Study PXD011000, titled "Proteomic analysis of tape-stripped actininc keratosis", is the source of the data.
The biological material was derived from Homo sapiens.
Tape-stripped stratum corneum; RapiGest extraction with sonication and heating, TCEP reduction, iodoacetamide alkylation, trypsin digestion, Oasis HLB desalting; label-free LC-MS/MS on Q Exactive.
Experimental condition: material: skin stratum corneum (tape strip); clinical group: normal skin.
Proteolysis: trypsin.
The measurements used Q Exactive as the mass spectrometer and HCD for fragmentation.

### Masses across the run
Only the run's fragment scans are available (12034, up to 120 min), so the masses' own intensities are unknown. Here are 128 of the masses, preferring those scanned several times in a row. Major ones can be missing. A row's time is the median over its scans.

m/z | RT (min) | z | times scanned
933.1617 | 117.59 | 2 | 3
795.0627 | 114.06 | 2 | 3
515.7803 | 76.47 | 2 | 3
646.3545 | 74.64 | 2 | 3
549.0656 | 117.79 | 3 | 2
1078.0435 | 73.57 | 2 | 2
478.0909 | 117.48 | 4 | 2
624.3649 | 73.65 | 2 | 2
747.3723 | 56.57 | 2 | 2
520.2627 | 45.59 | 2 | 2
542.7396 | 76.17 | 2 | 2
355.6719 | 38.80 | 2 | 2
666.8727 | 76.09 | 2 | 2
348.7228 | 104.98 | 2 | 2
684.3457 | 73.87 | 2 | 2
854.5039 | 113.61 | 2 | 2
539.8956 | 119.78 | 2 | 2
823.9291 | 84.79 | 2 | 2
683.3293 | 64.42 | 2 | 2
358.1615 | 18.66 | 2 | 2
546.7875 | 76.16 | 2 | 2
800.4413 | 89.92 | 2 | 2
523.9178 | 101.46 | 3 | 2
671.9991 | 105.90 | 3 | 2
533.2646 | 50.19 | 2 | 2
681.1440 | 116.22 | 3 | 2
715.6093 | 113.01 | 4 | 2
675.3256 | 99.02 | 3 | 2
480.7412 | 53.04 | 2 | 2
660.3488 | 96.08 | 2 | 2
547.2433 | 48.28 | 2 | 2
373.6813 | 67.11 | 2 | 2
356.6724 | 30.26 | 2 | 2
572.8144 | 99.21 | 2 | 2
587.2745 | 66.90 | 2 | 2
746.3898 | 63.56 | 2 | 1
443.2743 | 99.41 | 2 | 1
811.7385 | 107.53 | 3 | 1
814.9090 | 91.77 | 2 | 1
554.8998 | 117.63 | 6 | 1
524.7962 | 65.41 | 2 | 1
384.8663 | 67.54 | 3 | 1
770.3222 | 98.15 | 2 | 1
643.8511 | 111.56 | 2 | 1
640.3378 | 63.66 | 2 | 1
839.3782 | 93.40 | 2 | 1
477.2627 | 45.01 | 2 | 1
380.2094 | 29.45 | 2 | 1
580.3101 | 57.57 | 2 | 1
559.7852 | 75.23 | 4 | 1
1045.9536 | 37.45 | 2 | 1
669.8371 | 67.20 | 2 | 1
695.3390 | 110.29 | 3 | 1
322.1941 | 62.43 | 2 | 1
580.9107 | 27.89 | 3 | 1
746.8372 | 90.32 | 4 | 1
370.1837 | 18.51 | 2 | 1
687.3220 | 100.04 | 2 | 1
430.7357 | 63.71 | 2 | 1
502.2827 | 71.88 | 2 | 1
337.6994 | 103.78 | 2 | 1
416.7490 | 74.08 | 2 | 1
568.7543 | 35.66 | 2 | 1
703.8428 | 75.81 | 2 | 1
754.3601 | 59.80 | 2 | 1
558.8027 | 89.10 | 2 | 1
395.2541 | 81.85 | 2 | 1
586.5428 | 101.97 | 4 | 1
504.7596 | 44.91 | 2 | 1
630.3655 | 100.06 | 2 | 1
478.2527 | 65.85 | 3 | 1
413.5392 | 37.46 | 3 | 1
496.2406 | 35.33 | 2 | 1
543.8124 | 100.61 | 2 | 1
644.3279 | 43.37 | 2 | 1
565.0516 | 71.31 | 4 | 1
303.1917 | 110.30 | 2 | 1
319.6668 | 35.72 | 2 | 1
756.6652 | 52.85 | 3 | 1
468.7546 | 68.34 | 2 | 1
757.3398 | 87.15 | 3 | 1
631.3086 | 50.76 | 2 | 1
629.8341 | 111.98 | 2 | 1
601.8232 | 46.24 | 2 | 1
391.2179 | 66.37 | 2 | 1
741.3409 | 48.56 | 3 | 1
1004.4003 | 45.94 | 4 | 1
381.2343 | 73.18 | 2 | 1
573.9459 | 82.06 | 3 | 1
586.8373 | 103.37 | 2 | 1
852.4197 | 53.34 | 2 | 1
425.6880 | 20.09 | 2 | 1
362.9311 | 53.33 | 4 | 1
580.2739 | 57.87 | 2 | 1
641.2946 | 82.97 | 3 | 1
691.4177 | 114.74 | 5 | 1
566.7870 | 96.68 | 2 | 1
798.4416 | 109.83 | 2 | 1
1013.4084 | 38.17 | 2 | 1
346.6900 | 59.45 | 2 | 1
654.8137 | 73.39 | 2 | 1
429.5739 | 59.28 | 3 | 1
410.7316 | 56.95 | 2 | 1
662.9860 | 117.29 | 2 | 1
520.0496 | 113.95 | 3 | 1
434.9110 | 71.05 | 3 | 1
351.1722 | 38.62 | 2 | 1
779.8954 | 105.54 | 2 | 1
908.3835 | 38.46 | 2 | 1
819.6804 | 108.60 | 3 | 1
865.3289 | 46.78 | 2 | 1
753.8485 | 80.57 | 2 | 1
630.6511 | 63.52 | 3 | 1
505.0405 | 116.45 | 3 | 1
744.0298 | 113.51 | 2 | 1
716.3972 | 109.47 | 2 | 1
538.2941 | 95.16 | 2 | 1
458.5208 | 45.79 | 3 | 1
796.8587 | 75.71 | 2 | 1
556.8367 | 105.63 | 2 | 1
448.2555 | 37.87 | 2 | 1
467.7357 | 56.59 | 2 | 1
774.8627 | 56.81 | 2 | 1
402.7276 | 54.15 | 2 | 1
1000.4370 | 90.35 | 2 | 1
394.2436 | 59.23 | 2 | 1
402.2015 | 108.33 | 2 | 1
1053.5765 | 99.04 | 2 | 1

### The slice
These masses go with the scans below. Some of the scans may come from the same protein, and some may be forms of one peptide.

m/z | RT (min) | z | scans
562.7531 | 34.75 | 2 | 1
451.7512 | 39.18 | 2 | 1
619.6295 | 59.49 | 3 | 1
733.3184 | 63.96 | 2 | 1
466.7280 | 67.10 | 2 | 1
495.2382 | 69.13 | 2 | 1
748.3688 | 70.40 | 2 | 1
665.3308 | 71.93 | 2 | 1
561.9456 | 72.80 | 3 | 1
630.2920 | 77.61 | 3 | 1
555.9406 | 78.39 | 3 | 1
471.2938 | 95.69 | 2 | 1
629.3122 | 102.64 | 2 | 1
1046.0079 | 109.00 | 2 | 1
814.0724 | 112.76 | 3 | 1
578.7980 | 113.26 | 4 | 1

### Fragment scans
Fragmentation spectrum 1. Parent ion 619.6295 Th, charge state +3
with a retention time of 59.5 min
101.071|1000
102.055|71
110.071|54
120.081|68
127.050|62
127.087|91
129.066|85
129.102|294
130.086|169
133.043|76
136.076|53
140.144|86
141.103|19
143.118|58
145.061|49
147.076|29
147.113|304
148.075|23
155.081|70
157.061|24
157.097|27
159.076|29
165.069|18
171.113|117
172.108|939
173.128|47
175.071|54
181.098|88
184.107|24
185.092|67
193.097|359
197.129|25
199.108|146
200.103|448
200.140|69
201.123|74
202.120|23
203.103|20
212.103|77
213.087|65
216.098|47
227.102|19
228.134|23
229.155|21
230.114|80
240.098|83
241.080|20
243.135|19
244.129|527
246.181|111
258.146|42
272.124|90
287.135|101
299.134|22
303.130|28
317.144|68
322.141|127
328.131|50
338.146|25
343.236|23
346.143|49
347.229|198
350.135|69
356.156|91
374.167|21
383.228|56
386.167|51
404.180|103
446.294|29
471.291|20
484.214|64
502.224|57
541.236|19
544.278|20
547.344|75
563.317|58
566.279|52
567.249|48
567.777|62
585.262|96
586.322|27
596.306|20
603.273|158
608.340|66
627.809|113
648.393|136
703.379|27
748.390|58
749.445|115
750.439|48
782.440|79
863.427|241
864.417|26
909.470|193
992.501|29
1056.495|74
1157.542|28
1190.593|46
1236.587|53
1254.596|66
Ions assigned: 101.071 -> a_1, 129.066 -> b_1, 129.102 -> y_1-H2O, 130.086 -> y_1-NH3, 133.043 -> C(cam) immonium, 147.076 -> SS-CO internal, 147.113 -> y_1, 157.061 -> SS-H2O internal, 159.076 -> AS internal, 171.113 -> TP-CO internal, 172.108 -> a_2, 173.128 -> TV-CO internal, 175.071 -> SS internal, 181.098 -> TP-H2O internal, 185.092 -> TT-H2O internal, 199.108 -> TP internal, 200.103 -> b_2, 201.123 -> TV internal, 202.120 -> QT-CO internal, 203.103 -> TT internal, 212.103 -> QT-H2O internal, 216.098 -> SQ internal, 229.155 -> y_2-NH3, 230.114 -> QT internal, 246.181 -> y_2, 287.135 -> b_3, 299.134 -> SQT-H2O internal, 303.130 -> SSQ internal, 317.144 -> SQT internal, 328.131 -> PTM[Oxidation]-H2O internal, 346.143 -> PTM[Oxidation] internal, 347.229 -> y_3, 356.156 -> b_4-H2O, 374.167 -> b_4, 404.180 -> SSQT internal, 446.294 -> y_4, 484.214 -> b_5-H2O, 502.224 -> b_5, 547.344 -> y_5, 585.262 -> b_6-H2O, 603.273 -> b_6, 627.809 -> y_11 2+, 648.393 -> y_6, 749.445 -> y_7, 909.470 -> y_8, 992.501 -> y_9-CH4SO, 1056.495 -> y_9, 1157.542 -> y_10, 1236.587 -> y_11-H2O, 1254.596 -> y_11
Top candidate: [Carbamidomethyl]-AASSQTPTM[Oxidation]C[Carbamidomethyl]TTTVTVK
Est. probability: 85%

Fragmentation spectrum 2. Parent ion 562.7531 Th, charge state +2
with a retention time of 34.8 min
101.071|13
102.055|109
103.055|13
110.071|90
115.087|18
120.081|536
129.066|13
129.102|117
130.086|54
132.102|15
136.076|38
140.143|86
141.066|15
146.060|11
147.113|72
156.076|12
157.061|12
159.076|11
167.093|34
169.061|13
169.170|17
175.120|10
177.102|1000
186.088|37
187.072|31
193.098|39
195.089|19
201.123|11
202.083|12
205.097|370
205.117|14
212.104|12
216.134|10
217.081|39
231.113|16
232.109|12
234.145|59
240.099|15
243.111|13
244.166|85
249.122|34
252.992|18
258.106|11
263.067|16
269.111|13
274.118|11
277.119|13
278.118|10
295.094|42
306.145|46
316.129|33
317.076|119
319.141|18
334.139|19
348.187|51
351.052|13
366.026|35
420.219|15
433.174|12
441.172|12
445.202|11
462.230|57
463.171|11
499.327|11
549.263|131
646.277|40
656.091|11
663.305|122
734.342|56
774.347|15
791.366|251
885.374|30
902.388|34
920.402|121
Ions assigned: 101.071 -> GA-CO internal, 102.055 -> E immonium, 120.081 -> F immonium, 129.066 -> GA internal, 129.102 -> y_1-H2O, 130.086 -> y_1-NH3, 147.113 -> y_1, 159.076 -> EG-CO internal, 169.061 -> EG-H2O internal, 177.102 -> a_2, 186.088 -> AN internal, 187.072 -> EG internal, 202.083 -> NS internal, 205.097 -> b_2, 216.134 -> y_2-H2O, 234.145 -> y_2, 240.099 -> EGA-H2O internal, 243.111 -> GAN internal, 249.122 -> FE-CO internal, 258.106 -> EGA internal, 277.119 -> FE internal, 306.145 -> a_3, 316.129 -> b_3-H2O, 334.139 -> b_3, 348.187 -> y_3, 445.202 -> y_4-NH3, 462.230 -> y_4, 549.263 -> y_5, 646.277 -> y_6-NH3, 663.305 -> y_6, 734.342 -> y_7, 791.366 -> y_8, 902.388 -> y_9-H2O, 920.402 -> y_9
Top candidate: GFEGANSNNSK
Est. probability: 99%

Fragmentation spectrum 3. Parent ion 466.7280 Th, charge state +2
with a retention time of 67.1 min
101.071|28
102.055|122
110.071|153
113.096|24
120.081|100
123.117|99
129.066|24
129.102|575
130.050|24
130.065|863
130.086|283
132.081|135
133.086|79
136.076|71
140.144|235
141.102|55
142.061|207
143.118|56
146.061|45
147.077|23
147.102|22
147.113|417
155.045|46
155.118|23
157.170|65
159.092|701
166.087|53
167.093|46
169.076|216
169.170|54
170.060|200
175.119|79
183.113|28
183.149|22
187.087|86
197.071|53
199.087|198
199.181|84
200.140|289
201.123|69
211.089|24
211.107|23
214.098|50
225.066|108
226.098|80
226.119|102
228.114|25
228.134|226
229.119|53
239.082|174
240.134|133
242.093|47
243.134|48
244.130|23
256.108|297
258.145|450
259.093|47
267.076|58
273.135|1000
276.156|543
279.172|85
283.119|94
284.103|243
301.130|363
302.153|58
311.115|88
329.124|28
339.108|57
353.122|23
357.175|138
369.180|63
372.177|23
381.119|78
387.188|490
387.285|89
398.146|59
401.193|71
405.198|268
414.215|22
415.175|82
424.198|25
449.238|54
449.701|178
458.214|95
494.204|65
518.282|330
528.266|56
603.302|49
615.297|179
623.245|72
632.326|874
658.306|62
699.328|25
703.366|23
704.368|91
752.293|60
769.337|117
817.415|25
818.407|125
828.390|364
Ions assigned: 102.055 -> E immonium, 129.102 -> y_1-H2O, 130.086 -> y_1-NH3, 147.113 -> y_1, 159.092 -> W immonium, 200.140 -> NI-CO internal, 228.134 -> NI internal, 243.134 -> IE internal, 258.145 -> y_2-H2O, 259.093 -> EE internal, 273.135 -> a_2, 276.156 -> y_2, 283.119 -> b_2-H2O, 284.103 -> b_2-NH3, 301.130 -> b_2, 357.175 -> NIE internal, 372.177 -> IEE internal, 387.188 -> y_3-H2O, 398.146 -> b_3-NH3, 401.193 -> y_6-NH3 2+, 405.198 -> y_3, 414.215 -> WNI internal, 415.175 -> b_3, 458.214 -> p-NH3 2+, 518.282 -> y_4, 615.297 -> y_5-NH3, 632.326 -> y_5, 818.407 -> y_6
Top candidate: NWNIEEK
Est. probability: 99%

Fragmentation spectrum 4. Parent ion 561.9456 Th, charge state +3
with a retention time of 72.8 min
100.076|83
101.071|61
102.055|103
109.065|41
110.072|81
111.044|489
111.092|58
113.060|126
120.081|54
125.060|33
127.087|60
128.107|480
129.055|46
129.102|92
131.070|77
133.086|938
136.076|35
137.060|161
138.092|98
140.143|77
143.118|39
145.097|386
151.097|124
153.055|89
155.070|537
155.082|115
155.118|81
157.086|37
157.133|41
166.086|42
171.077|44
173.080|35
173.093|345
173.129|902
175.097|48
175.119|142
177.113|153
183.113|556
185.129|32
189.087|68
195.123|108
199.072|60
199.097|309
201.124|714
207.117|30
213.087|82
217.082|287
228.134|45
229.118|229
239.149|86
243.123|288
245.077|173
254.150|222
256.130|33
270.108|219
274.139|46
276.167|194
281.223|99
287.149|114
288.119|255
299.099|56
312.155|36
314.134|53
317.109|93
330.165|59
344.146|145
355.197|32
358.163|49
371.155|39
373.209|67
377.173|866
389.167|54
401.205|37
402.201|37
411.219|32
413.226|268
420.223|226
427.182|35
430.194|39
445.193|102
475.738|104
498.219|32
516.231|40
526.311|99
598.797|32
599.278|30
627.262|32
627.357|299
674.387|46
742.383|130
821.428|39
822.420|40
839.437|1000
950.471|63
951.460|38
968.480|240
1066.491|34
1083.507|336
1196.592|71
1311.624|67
Ions assigned: 102.055 -> E immonium, 110.072 -> H immonium, 173.129 -> a_2, 175.119 -> y_1, 183.113 -> b_2-H2O, 201.124 -> b_2, 207.117 -> y_3 2+, 254.150 -> b_3-H2O, 256.130 -> TAT-H2O internal, 270.108 -> ATD-H2O internal, 274.139 -> TAT internal, 276.167 -> y_2, 288.119 -> ATD internal, 312.155 -> TDL-H2O internal, 314.134 -> PDT internal, 330.165 -> TDL internal, 344.146 -> DLD internal, 355.197 -> b_4-H2O, 358.163 -> LDE internal, 373.209 -> b_4, 389.167 -> TATD internal, 401.205 -> ATDL internal, 411.219 -> y_7-H2O 2+, 413.226 -> y_3, 420.223 -> y_7 2+, 445.193 -> TDLD internal, 475.738 -> y_8-H2O 2+, 526.311 -> y_4, 598.797 -> y_10 2+, 627.357 -> y_5, 742.383 -> y_6, 821.428 -> y_7-H2O, 839.437 -> y_7, 950.471 -> y_8-H2O, 951.460 -> y_8-NH3, 968.480 -> y_8, 1083.507 -> y_9, 1196.592 -> y_10, 1311.624 -> y_11
Top candidate: VTATDLDEPDTLHTR
Est. probability: 99%

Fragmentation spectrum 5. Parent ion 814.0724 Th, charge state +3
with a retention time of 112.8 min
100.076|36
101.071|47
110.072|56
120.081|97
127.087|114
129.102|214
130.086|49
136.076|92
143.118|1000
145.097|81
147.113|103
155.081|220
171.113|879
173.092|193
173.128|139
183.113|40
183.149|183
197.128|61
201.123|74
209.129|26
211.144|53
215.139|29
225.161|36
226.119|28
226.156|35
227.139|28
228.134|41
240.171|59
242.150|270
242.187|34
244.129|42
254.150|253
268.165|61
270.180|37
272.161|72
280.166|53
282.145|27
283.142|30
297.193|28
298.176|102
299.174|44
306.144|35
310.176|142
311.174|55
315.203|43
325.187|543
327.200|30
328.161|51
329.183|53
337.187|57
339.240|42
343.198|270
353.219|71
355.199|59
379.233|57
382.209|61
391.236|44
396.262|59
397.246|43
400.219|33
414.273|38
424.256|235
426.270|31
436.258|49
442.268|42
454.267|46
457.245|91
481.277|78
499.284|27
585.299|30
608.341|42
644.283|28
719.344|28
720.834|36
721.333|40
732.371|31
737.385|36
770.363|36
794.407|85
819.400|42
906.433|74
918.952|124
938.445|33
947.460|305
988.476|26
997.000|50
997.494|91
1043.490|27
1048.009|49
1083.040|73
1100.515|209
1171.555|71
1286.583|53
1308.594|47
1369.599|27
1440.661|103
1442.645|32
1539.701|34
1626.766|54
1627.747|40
Ions assigned: 101.071 -> Q immonium, 110.072 -> H immonium, 120.081 -> F immonium, 127.087 -> GP-CO internal, 129.102 -> y_1-H2O, 130.086 -> y_1-NH3, 136.076 -> Y immonium, 143.118 -> a_2, 145.097 -> AT-CO internal, 147.113 -> y_1, 155.081 -> GP internal, 171.113 -> b_2, 173.092 -> AT internal, 173.128 -> TV-CO internal, 183.113 -> TV-H2O internal, 183.149 -> PI-CO internal, 201.123 -> TV internal, 211.144 -> PI internal, 242.150 -> b_3, 254.150 -> VGP internal, 268.165 -> GPI internal, 272.161 -> VAT internal, 280.166 -> PIS-H2O internal, 298.176 -> PIS internal, 310.176 -> y_2, 315.203 -> a_4, 325.187 -> b_4-H2O, 329.183 -> ATVG internal, 343.198 -> b_4, 355.199 -> TVGP internal, 397.246 -> PISV internal, 414.273 -> a_5, 424.256 -> b_5-H2O, 442.268 -> b_5, 457.245 -> y_3, 481.277 -> b_6-H2O, 499.284 -> b_6, 585.299 -> y_4, 732.371 -> y_5, 819.400 -> y_6, 906.433 -> y_7, 1043.490 -> y_8, 1100.515 -> y_9, 1171.555 -> y_10, 1286.583 -> y_11
Top candidate: AVATVGPISVAM[Carbamidomethyl]DAGHSSFQFYK
Est. probability: 40%

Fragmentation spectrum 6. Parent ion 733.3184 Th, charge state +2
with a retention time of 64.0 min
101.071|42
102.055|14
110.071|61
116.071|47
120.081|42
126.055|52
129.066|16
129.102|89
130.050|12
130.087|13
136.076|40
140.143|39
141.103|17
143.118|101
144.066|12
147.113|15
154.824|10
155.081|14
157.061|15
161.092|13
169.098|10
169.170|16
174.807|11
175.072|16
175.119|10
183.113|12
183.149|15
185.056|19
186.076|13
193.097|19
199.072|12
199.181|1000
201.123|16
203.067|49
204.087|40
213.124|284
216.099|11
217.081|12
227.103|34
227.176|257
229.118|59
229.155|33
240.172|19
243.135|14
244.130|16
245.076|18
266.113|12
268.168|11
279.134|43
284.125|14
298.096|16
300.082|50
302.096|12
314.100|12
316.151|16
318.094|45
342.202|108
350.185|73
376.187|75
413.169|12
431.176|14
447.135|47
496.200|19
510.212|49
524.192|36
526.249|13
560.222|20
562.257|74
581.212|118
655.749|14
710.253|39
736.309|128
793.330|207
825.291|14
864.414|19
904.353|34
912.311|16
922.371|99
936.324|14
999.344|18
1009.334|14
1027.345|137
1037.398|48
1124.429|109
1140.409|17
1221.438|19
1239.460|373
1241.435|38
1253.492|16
Ions assigned: 102.055 -> E immonium, 110.071 -> H immonium, 116.071 -> y_1, 155.081 -> GP internal, 175.072 -> DS-CO internal, 185.056 -> DS-H2O internal, 199.181 -> a_2, 201.123 -> ID-CO internal, 203.067 -> DS internal, 213.124 -> y_2, 217.081 -> DE-CO internal, 227.103 -> PE internal, 227.176 -> b_2, 229.118 -> ID internal, 245.076 -> DE internal, 266.113 -> EGP-H2O internal, 284.125 -> EGP internal, 298.096 -> C[Carbamidomethyl]H internal, 300.082 -> DSD-H2O internal, 316.151 -> IDS internal, 318.094 -> DSD internal, 342.202 -> b_3, 350.185 -> y_3, 413.169 -> EGPE internal, 431.176 -> IDSD internal, 447.135 -> DSDE internal, 510.212 -> y_4, 524.192 -> PEC[Carbamidomethyl]H internal, 526.249 -> b_5-H2O, 736.309 -> y_6, 793.330 -> y_7, 922.371 -> y_8, 1037.398 -> y_9, 1124.429 -> y_10, 1221.438 -> y_11-H2O, 1239.460 -> y_11
Top candidate: IIDSDEGPEC[Carbamidomethyl]HPP
Est. probability: 99%

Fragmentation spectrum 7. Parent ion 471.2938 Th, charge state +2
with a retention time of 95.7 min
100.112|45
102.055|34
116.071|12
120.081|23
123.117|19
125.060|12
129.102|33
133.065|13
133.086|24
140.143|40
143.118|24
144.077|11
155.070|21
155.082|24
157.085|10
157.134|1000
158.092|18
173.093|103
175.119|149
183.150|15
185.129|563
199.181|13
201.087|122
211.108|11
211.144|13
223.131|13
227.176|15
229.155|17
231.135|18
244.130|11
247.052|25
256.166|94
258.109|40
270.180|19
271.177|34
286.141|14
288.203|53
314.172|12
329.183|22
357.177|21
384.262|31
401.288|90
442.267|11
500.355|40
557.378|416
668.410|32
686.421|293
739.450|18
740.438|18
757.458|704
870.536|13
Ions assigned: 102.055 -> E immonium, 157.134 -> a_2, 158.092 -> y_1-NH3, 173.093 -> AE-CO internal, 175.119 -> y_1, 185.129 -> b_2, 199.181 -> LL-CO internal, 201.087 -> AE internal, 227.176 -> LL internal, 256.166 -> b_3, 258.109 -> AEG internal, 270.180 -> GVL internal, 271.177 -> y_2-NH3, 286.141 -> EGV internal, 288.203 -> y_2, 314.172 -> LAE internal, 357.177 -> AEGV internal, 384.262 -> y_3-NH3, 401.288 -> y_3, 500.355 -> y_4, 557.378 -> y_5, 668.410 -> y_6-H2O, 686.421 -> y_6, 739.450 -> y_7-H2O, 740.438 -> y_7-NH3, 757.458 -> y_7, 870.536 -> y_8
Top candidate: ALAEGVLLR
Est. probability: 99%

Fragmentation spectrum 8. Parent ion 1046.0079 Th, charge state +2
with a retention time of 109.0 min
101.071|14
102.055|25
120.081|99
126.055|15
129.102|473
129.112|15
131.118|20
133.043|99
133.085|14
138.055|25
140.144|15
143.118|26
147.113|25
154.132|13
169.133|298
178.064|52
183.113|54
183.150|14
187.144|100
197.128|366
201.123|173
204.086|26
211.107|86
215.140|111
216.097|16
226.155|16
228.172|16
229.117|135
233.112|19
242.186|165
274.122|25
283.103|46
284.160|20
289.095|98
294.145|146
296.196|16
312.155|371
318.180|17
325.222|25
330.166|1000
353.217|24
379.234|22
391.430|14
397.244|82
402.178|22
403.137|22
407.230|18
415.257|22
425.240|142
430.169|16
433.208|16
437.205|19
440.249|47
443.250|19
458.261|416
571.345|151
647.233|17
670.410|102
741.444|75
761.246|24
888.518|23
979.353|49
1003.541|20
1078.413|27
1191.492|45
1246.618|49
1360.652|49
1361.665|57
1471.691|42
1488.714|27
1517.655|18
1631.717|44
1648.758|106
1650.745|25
Ions assigned: 101.071 -> Q immonium, 102.055 -> a_1, 120.081 -> F immonium, 133.043 -> C(cam) immonium, 169.133 -> PV-CO internal, 187.144 -> TI-CO internal, 197.128 -> PV internal, 201.123 -> a_2, 211.107 -> b_2-H2O, 215.140 -> TI internal, 226.155 -> KP internal, 229.117 -> b_2, 233.112 -> y_2, 242.186 -> LK internal, 274.122 -> IC[Carbamidomethyl] internal, 289.095 -> C[Carbamidomethyl]Q internal, 312.155 -> b_3-H2O, 318.180 -> FAV internal, 325.222 -> KPV internal, 330.166 -> b_3, 402.178 -> IC[Carbamidomethyl]Q internal, 403.137 -> C[Carbamidomethyl]QN internal, 415.257 -> a_4, 425.240 -> b_4-H2O, 433.208 -> DFAV internal, 440.249 -> y_4-H2O, 443.250 -> b_4, 458.261 -> y_4, 571.345 -> y_5, 670.410 -> y_6, 741.444 -> y_7, 888.518 -> y_8, 1003.541 -> y_9, 1246.618 -> y_11, 1360.652 -> y_12, 1361.665 -> y_12 iso1, 1471.691 -> y_13-NH3, 1488.714 -> y_13, 1631.717 -> y_14-NH3, 1648.758 -> y_14
Top candidate: EVTIC[Carbamidomethyl]QNNEDFAVLKPVD
Est. probability: 90%
Other contenders: EVTIC[Carbamidomethyl]QNNEDFAVLPKVD (confidence 5%)

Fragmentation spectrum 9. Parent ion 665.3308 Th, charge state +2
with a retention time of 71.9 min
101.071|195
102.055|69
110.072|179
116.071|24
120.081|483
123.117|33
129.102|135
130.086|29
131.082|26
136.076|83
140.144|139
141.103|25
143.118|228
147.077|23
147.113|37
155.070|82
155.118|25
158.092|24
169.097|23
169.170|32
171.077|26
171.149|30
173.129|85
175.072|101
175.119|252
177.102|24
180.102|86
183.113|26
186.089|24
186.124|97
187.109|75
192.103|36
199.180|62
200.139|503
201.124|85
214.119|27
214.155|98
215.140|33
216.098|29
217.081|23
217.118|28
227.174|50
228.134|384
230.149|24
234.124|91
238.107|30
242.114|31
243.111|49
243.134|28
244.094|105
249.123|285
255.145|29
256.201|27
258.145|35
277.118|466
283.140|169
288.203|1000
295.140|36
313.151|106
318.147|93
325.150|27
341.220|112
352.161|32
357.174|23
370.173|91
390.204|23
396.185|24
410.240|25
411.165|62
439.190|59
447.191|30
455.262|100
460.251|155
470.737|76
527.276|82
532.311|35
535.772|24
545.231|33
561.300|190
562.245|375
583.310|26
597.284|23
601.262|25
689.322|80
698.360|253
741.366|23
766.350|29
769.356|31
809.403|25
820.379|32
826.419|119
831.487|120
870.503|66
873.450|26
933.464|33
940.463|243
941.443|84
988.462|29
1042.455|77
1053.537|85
Ions assigned: 101.071 -> Q immonium, 102.055 -> E immonium, 110.072 -> H immonium, 120.081 -> F immonium, 158.092 -> y_1-NH3, 175.119 -> y_1, 200.139 -> IN-CO internal, 215.140 -> EI-CO internal, 228.134 -> IN internal, 243.111 -> NQ internal, 243.134 -> EI internal, 249.123 -> a_2, 277.118 -> b_2, 288.203 -> y_2, 390.204 -> b_3, 411.165 -> HTGD internal, 460.251 -> y_4, 470.737 -> y_8 2+, 527.276 -> y_9 2+, 561.300 -> y_5, 698.360 -> y_6, 741.366 -> a_6, 769.356 -> b_6, 809.403 -> y_7-NH3, 826.419 -> y_7, 940.463 -> y_8, 1042.455 -> b_9, 1053.537 -> y_9
Top candidate: FEINQHTGDLR
Est. probability: 99%

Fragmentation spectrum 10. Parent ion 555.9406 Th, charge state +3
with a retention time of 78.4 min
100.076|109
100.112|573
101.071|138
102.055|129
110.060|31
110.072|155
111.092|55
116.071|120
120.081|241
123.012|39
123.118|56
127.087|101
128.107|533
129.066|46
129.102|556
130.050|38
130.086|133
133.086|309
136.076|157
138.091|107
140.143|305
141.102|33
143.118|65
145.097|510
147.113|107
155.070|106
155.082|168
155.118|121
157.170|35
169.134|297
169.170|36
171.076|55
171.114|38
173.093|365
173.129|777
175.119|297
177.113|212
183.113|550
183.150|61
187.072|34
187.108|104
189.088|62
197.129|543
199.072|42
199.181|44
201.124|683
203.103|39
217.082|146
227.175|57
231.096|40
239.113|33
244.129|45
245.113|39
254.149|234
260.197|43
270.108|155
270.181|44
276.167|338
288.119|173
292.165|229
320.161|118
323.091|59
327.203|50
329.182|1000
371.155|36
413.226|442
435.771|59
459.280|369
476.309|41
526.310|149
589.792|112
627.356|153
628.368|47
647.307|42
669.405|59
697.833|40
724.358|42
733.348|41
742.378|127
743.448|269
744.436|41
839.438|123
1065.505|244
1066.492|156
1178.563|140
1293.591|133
Against scan 4, the neutral mass is about 18.01 Da lighter. Recurring here: that scan's b_2, y_1, y_2, y_3, y_4, y_5, y_6 and y_7. Moved by the same mass, divided by the ion's charge: scan 4's y_9 to 1065.505, y_10 to 1178.563, y_10 2+ to 589.792, y_11 to 1293.591.
Ions assigned: 102.055 -> E immonium, 110.072 -> H immonium, 173.129 -> a_2, 175.119 -> y_1, 183.113 -> b_2-H2O, 201.124 -> b_2, 254.149 -> b_3-H2O, 270.108 -> ATD-H2O internal, 276.167 -> y_2, 288.119 -> ATD internal, 413.226 -> y_3, 526.310 -> y_4, 589.792 -> y_10 2+, 627.356 -> y_5, 647.307 -> y_11 2+, 697.833 -> y_12 2+, 733.348 -> y_13 2+, 742.378 -> y_6, 839.438 -> y_7, 1065.505 -> y_9, 1178.563 -> y_10, 1293.591 -> y_11
Top candidate: VTATDLD[Dehydrated]EPDTLHTR
Est. probability: 60%
Other contenders: VTATDLDE[Dehydrated]PDTLHTR (confidence 25%)

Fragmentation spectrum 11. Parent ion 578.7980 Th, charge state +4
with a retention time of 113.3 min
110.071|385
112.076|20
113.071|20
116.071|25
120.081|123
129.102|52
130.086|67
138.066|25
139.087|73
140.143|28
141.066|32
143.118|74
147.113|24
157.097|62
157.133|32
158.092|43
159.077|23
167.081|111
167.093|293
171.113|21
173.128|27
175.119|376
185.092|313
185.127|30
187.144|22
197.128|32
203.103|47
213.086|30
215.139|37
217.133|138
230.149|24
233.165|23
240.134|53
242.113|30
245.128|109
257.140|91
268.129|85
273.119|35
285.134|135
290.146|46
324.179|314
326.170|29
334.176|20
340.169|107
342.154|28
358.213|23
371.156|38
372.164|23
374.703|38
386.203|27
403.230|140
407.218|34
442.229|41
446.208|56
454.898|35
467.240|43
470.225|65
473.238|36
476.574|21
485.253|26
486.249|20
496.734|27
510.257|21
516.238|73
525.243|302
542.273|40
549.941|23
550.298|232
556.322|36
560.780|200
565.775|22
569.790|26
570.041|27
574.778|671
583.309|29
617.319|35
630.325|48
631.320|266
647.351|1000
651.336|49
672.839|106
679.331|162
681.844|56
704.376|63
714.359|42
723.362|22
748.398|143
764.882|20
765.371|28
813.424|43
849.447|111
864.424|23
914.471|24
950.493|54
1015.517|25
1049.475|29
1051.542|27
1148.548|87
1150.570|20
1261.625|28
Ions assigned: 110.071 -> H immonium, 120.081 -> F immonium, 129.102 -> GV-CO internal, 141.066 -> TG-H2O internal, 157.097 -> GV internal, 158.092 -> y_1-NH3, 159.077 -> TG internal, 175.119 -> y_1, 185.092 -> PD-CO internal, 187.144 -> IT-CO internal, 197.128 -> IT-H2O internal, 203.103 -> TT internal, 213.086 -> PD internal, 215.139 -> IT internal, 217.133 -> PF-CO internal, 245.128 -> PF internal, 257.140 -> a_2, 273.119 -> y_2-NH3, 285.134 -> b_2, 290.146 -> y_2, 324.179 -> y_5 2+, 340.169 -> b_5 2+, 358.213 -> PFL internal, 371.156 -> PDTG internal, 372.164 -> b_3, 374.703 -> y_6 2+, 386.203 -> y_3-NH3, 403.230 -> y_3, 446.208 -> b_7 2+, 454.898 -> b_12 3+, 467.240 -> b_4-H2O, 470.225 -> PDTGV internal, 473.238 -> PFLD internal, 485.253 -> b_4, 496.734 -> b_8 2+, 516.238 -> b_9-H2O 2+, 525.243 -> b_9 2+, 542.273 -> FSIH[Carbamidomethyl] internal, 550.298 -> y_4, 565.775 -> b_10-H2O 2+, 574.778 -> b_10 2+, 583.309 -> PDTGVI internal, 630.325 -> y_5-NH3, 631.320 -> b_11 2+, 647.351 -> y_5, 651.336 -> a_5, 672.839 -> b_12-H2O 2+, 679.331 -> b_5, 681.844 -> b_12 2+, 723.362 -> b_13-H2O 2+, 748.398 -> y_6, 849.447 -> y_7, 914.471 -> y_16 2+, 950.493 -> y_8, 1049.475 -> b_9, 1051.542 -> y_9, 1148.548 -> b_10, 1261.625 -> b_11
Top candidate: HFSIH[Carbamidomethyl]PDTGVITTTTPFLDR
Est. probability: 90%

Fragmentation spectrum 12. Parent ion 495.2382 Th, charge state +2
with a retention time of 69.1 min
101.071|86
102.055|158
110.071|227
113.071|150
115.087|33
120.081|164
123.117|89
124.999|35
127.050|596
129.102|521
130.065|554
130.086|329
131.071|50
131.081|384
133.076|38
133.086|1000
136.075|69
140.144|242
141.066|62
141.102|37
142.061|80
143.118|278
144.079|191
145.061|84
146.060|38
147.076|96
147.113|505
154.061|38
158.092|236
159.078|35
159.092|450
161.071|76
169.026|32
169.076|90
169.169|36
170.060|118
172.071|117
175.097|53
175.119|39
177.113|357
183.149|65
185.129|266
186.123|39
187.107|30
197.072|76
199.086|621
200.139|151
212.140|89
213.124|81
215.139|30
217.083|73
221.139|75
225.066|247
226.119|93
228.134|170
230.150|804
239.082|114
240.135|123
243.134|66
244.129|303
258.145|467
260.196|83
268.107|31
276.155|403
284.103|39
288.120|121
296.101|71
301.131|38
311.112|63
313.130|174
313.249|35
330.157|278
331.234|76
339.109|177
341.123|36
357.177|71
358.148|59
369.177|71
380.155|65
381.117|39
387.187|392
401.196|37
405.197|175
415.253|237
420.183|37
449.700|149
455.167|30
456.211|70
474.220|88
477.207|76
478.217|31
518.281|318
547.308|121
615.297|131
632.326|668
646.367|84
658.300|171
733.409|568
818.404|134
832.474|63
Relative to scan 3, the neutral mass is about 57.02 Da heavier. Shared peaks include that scan's y_1, y_2, y_3, y_4, y_5 and y_6. Moved by the same mass: that scan's b_2 to 358.148.
Ions assigned: 102.055 -> E immonium, 129.102 -> y_1-H2O, 130.086 -> y_1-NH3, 144.079 -> a_1, 147.113 -> y_1, 159.092 -> W immonium, 172.071 -> b_1, 258.145 -> y_2-H2O, 276.155 -> y_2, 330.157 -> a_2, 341.123 -> b_2-NH3, 357.177 -> NIE internal, 358.148 -> b_2, 387.187 -> y_3-H2O, 401.196 -> y_6-NH3 2+, 405.197 -> y_3, 455.167 -> b_3-NH3, 518.281 -> y_4, 615.297 -> y_5-NH3, 632.326 -> y_5, 818.404 -> y_6
Top candidate: [Carbamidomethyl]-NWNIEEK
Est. probability: 85%

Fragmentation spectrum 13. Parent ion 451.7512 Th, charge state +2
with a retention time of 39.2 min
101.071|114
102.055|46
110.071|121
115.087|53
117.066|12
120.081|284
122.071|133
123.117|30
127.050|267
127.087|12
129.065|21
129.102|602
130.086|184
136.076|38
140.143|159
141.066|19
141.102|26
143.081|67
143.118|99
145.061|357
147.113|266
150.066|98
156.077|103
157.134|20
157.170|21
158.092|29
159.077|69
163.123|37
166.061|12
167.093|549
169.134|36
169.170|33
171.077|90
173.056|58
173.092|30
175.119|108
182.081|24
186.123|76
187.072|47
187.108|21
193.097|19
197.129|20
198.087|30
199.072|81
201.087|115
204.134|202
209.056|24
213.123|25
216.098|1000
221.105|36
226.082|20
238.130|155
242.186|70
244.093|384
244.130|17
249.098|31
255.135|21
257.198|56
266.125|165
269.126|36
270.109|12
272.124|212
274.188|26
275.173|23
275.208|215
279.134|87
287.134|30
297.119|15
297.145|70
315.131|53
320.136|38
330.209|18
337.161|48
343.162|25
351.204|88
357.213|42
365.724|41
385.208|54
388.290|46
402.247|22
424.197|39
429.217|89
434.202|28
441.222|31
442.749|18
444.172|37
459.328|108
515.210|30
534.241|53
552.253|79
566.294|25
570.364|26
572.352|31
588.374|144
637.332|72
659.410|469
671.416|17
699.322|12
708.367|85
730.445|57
Ions assigned: 102.055 -> E immonium, 129.102 -> y_1-H2O, 130.086 -> y_1-NH3, 145.061 -> a_1, 147.113 -> y_1, 173.056 -> b_1, 216.098 -> a_2, 226.082 -> b_2-H2O, 244.093 -> b_2, 257.198 -> y_2-H2O, 272.124 -> AAE internal, 275.208 -> y_2, 287.134 -> a_3, 297.119 -> b_3-H2O, 315.131 -> b_3, 330.209 -> y_6 2+, 343.162 -> AAEA internal, 357.213 -> y_7-NH3 2+, 365.724 -> y_7 2+, 385.208 -> AEAI internal, 388.290 -> y_3, 442.749 -> p-H2O 2+, 444.172 -> b_4, 459.328 -> y_4, 515.210 -> b_5, 570.364 -> y_5-H2O, 588.374 -> y_5, 659.410 -> y_6, 730.445 -> y_7
Top candidate: [Carbamidomethyl]-DAAEAIKK
Est. probability: 80%
Other contenders: D[Carbamidomethyl]AAEAIKK (confidence 10%)

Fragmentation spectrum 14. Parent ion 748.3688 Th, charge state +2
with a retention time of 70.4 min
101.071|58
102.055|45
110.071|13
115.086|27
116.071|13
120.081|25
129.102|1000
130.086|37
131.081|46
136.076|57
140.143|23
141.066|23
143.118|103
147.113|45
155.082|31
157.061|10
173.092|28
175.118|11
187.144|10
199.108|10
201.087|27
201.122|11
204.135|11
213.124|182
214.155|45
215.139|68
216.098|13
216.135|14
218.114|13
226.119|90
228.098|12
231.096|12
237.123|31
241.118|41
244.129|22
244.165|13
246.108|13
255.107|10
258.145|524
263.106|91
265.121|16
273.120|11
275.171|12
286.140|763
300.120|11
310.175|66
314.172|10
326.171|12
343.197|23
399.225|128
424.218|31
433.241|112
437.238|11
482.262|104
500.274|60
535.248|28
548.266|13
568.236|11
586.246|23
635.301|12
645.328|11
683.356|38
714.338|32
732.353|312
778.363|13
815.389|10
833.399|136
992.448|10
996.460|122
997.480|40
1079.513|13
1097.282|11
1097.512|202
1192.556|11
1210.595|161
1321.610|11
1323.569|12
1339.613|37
Ions assigned: 101.071 -> Q immonium, 102.055 -> E immonium, 129.102 -> a_1, 130.086 -> y_1-NH3, 136.076 -> Y immonium, 147.113 -> y_1, 187.144 -> IT-CO internal, 199.108 -> TP internal, 215.139 -> IT internal, 237.123 -> TY-CO internal, 258.145 -> a_2, 265.121 -> TY internal, 275.171 -> y_2, 286.140 -> b_2, 300.120 -> PSD internal, 399.225 -> b_3, 433.241 -> y_4, 482.262 -> b_4-H2O, 500.274 -> b_4, 548.266 -> y_5, 586.246 -> PSDGTQ internal, 635.301 -> y_6, 645.328 -> b_5-H2O, 714.338 -> y_7-H2O, 732.353 -> y_7, 815.389 -> y_8-H2O, 833.399 -> y_8, 996.460 -> y_9, 1097.512 -> y_10, 1210.595 -> y_11
Top candidate: [Carbamidomethyl]-VEITYTPSDGTQK
Est. probability: 70%

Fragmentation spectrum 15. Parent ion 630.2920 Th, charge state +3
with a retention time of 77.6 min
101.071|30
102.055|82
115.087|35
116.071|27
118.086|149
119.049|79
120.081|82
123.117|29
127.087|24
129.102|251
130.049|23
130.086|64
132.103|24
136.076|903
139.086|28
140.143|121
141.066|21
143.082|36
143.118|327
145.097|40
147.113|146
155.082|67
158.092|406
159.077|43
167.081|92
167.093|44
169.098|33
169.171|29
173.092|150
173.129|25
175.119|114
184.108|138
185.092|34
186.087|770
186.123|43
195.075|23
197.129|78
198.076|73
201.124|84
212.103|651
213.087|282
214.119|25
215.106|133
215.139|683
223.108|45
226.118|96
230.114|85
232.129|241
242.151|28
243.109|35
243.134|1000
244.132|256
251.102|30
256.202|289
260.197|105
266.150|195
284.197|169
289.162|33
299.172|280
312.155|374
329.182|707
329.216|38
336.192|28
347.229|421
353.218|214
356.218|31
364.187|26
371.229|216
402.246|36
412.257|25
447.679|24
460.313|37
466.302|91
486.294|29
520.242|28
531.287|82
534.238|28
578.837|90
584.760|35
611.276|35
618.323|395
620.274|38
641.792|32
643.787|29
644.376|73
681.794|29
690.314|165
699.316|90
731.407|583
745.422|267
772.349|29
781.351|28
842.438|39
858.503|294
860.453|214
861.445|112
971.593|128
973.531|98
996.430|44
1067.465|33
Ions assigned: 118.086 -> y_1, 136.076 -> Y immonium, 212.103 -> AAS-H2O internal, 214.119 -> y_2-H2O, 215.106 -> y_2-NH3, 226.118 -> b_2-H2O, 230.114 -> AAS internal, 232.129 -> y_2, 242.151 -> GIA internal, 244.132 -> b_2, 312.155 -> y_3-NH3, 329.182 -> y_3, 534.238 -> b_9 2+, 584.760 -> b_10 2+, 611.276 -> b_11-H2O 2+, 620.274 -> b_11 2+, 690.314 -> b_13-H2O 2+, 699.316 -> b_13 2+, 996.430 -> b_8, 1067.465 -> b_9
Top candidate: DKNNH[Carbamidomethyl]C[Carbamidomethyl]GIATAASYPNV
Est. probability: 65%

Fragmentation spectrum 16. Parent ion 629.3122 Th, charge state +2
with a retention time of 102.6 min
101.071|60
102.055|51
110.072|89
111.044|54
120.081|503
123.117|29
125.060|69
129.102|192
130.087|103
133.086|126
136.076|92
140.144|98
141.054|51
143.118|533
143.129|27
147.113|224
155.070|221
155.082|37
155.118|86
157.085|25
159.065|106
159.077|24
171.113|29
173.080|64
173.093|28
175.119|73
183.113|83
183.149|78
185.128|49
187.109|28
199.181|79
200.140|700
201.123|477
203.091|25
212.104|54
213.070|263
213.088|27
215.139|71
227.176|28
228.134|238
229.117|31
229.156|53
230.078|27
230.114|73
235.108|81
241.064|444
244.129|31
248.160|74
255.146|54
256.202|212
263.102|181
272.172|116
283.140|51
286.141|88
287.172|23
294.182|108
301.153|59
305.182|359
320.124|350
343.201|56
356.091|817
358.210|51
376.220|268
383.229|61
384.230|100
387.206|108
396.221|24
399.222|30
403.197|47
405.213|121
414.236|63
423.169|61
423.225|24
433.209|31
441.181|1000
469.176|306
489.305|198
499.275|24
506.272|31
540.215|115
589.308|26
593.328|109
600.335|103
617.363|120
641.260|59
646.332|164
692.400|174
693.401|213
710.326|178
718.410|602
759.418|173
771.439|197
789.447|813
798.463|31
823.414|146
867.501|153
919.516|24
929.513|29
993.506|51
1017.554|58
Ions assigned: 101.071 -> Q immonium, 129.102 -> y_1-H2O, 130.087 -> y_1-NH3, 147.113 -> y_1, 212.104 -> AGT-H2O internal, 213.070 -> a_2, 230.114 -> AGT internal, 241.064 -> b_2, 248.160 -> y_2, 283.140 -> ATQ-H2O internal, 287.172 -> y_3-H2O, 301.153 -> ATQ internal, 305.182 -> y_3, 343.201 -> TQL internal, 356.091 -> b_3, 358.210 -> y_4-H2O, 376.220 -> y_4, 414.236 -> IATQ internal, 441.181 -> a_4, 469.176 -> b_4, 489.305 -> y_5, 540.215 -> b_5, 600.335 -> y_6-NH3, 617.363 -> y_6, 641.260 -> b_6, 718.410 -> y_7, 771.439 -> y_8-H2O, 789.447 -> y_8, 1017.554 -> y_10
Top candidate: C[Pyro-carbamidomethyl]PDIATQLAGTK
Est. probability: 75%

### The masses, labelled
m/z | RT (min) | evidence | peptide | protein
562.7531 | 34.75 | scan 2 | GFEGANSNNSK | CTSV
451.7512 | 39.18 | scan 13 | [Carbamidomethyl]-DAAEAIKK (site uncertain) | IDH1
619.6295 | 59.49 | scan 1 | [Carbamidomethyl]-AASSQTPTM[Oxidation]C[Carbamidomethyl]TTTVTVK | DSC1
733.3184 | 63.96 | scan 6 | IIDSDEGPEC[Carbamidomethyl]HPP | DSC1
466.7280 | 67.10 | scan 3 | NWNIEEK | DSC1
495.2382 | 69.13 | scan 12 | [Carbamidomethyl]-NWNIEEK | DSC1
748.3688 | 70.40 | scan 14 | [Carbamidomethyl]-VEITYTPSDGTQK (uncertain) | IDH1, if the peptide is right
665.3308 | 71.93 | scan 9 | FEINQHTGDLR | DSC1
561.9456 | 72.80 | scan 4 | VTATDLDEPDTLHTR | DSC1
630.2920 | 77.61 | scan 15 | DKNNH[Carbamidomethyl]C[Carbamidomethyl]GIATAASYPNV (uncertain) | CTSV, if the peptide is right
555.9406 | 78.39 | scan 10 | VTATDLD[Dehydrated]EPDTLHTR (site uncertain) | DSC1
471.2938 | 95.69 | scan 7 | ALAEGVLLR | GSS
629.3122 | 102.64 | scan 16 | C[Pyro-carbamidomethyl]PDIATQLAGTK (uncertain) | GSS, if the peptide is right
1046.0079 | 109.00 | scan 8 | EVTIC[Carbamidomethyl]QNNEDFAVLKPVD | DSC1
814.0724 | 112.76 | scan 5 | AVATVGPISVAM[Carbamidomethyl]DAGHSSFQFYK (only a guess) | CTSV, if the peptide is right
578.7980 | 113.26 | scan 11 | HFSIH[Carbamidomethyl]PDTGVITTTTPFLDR | DSC1

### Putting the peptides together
- Scans 1, 3, 4, 6, 8, 9, 10, 11 and 12: 7 peptides of Desmocollin-1 (DSC1, Q08554). These scans cover residues 264-278, 293-312, 445-474, 518-528, 580-597 and 618-624 of its 894 residues.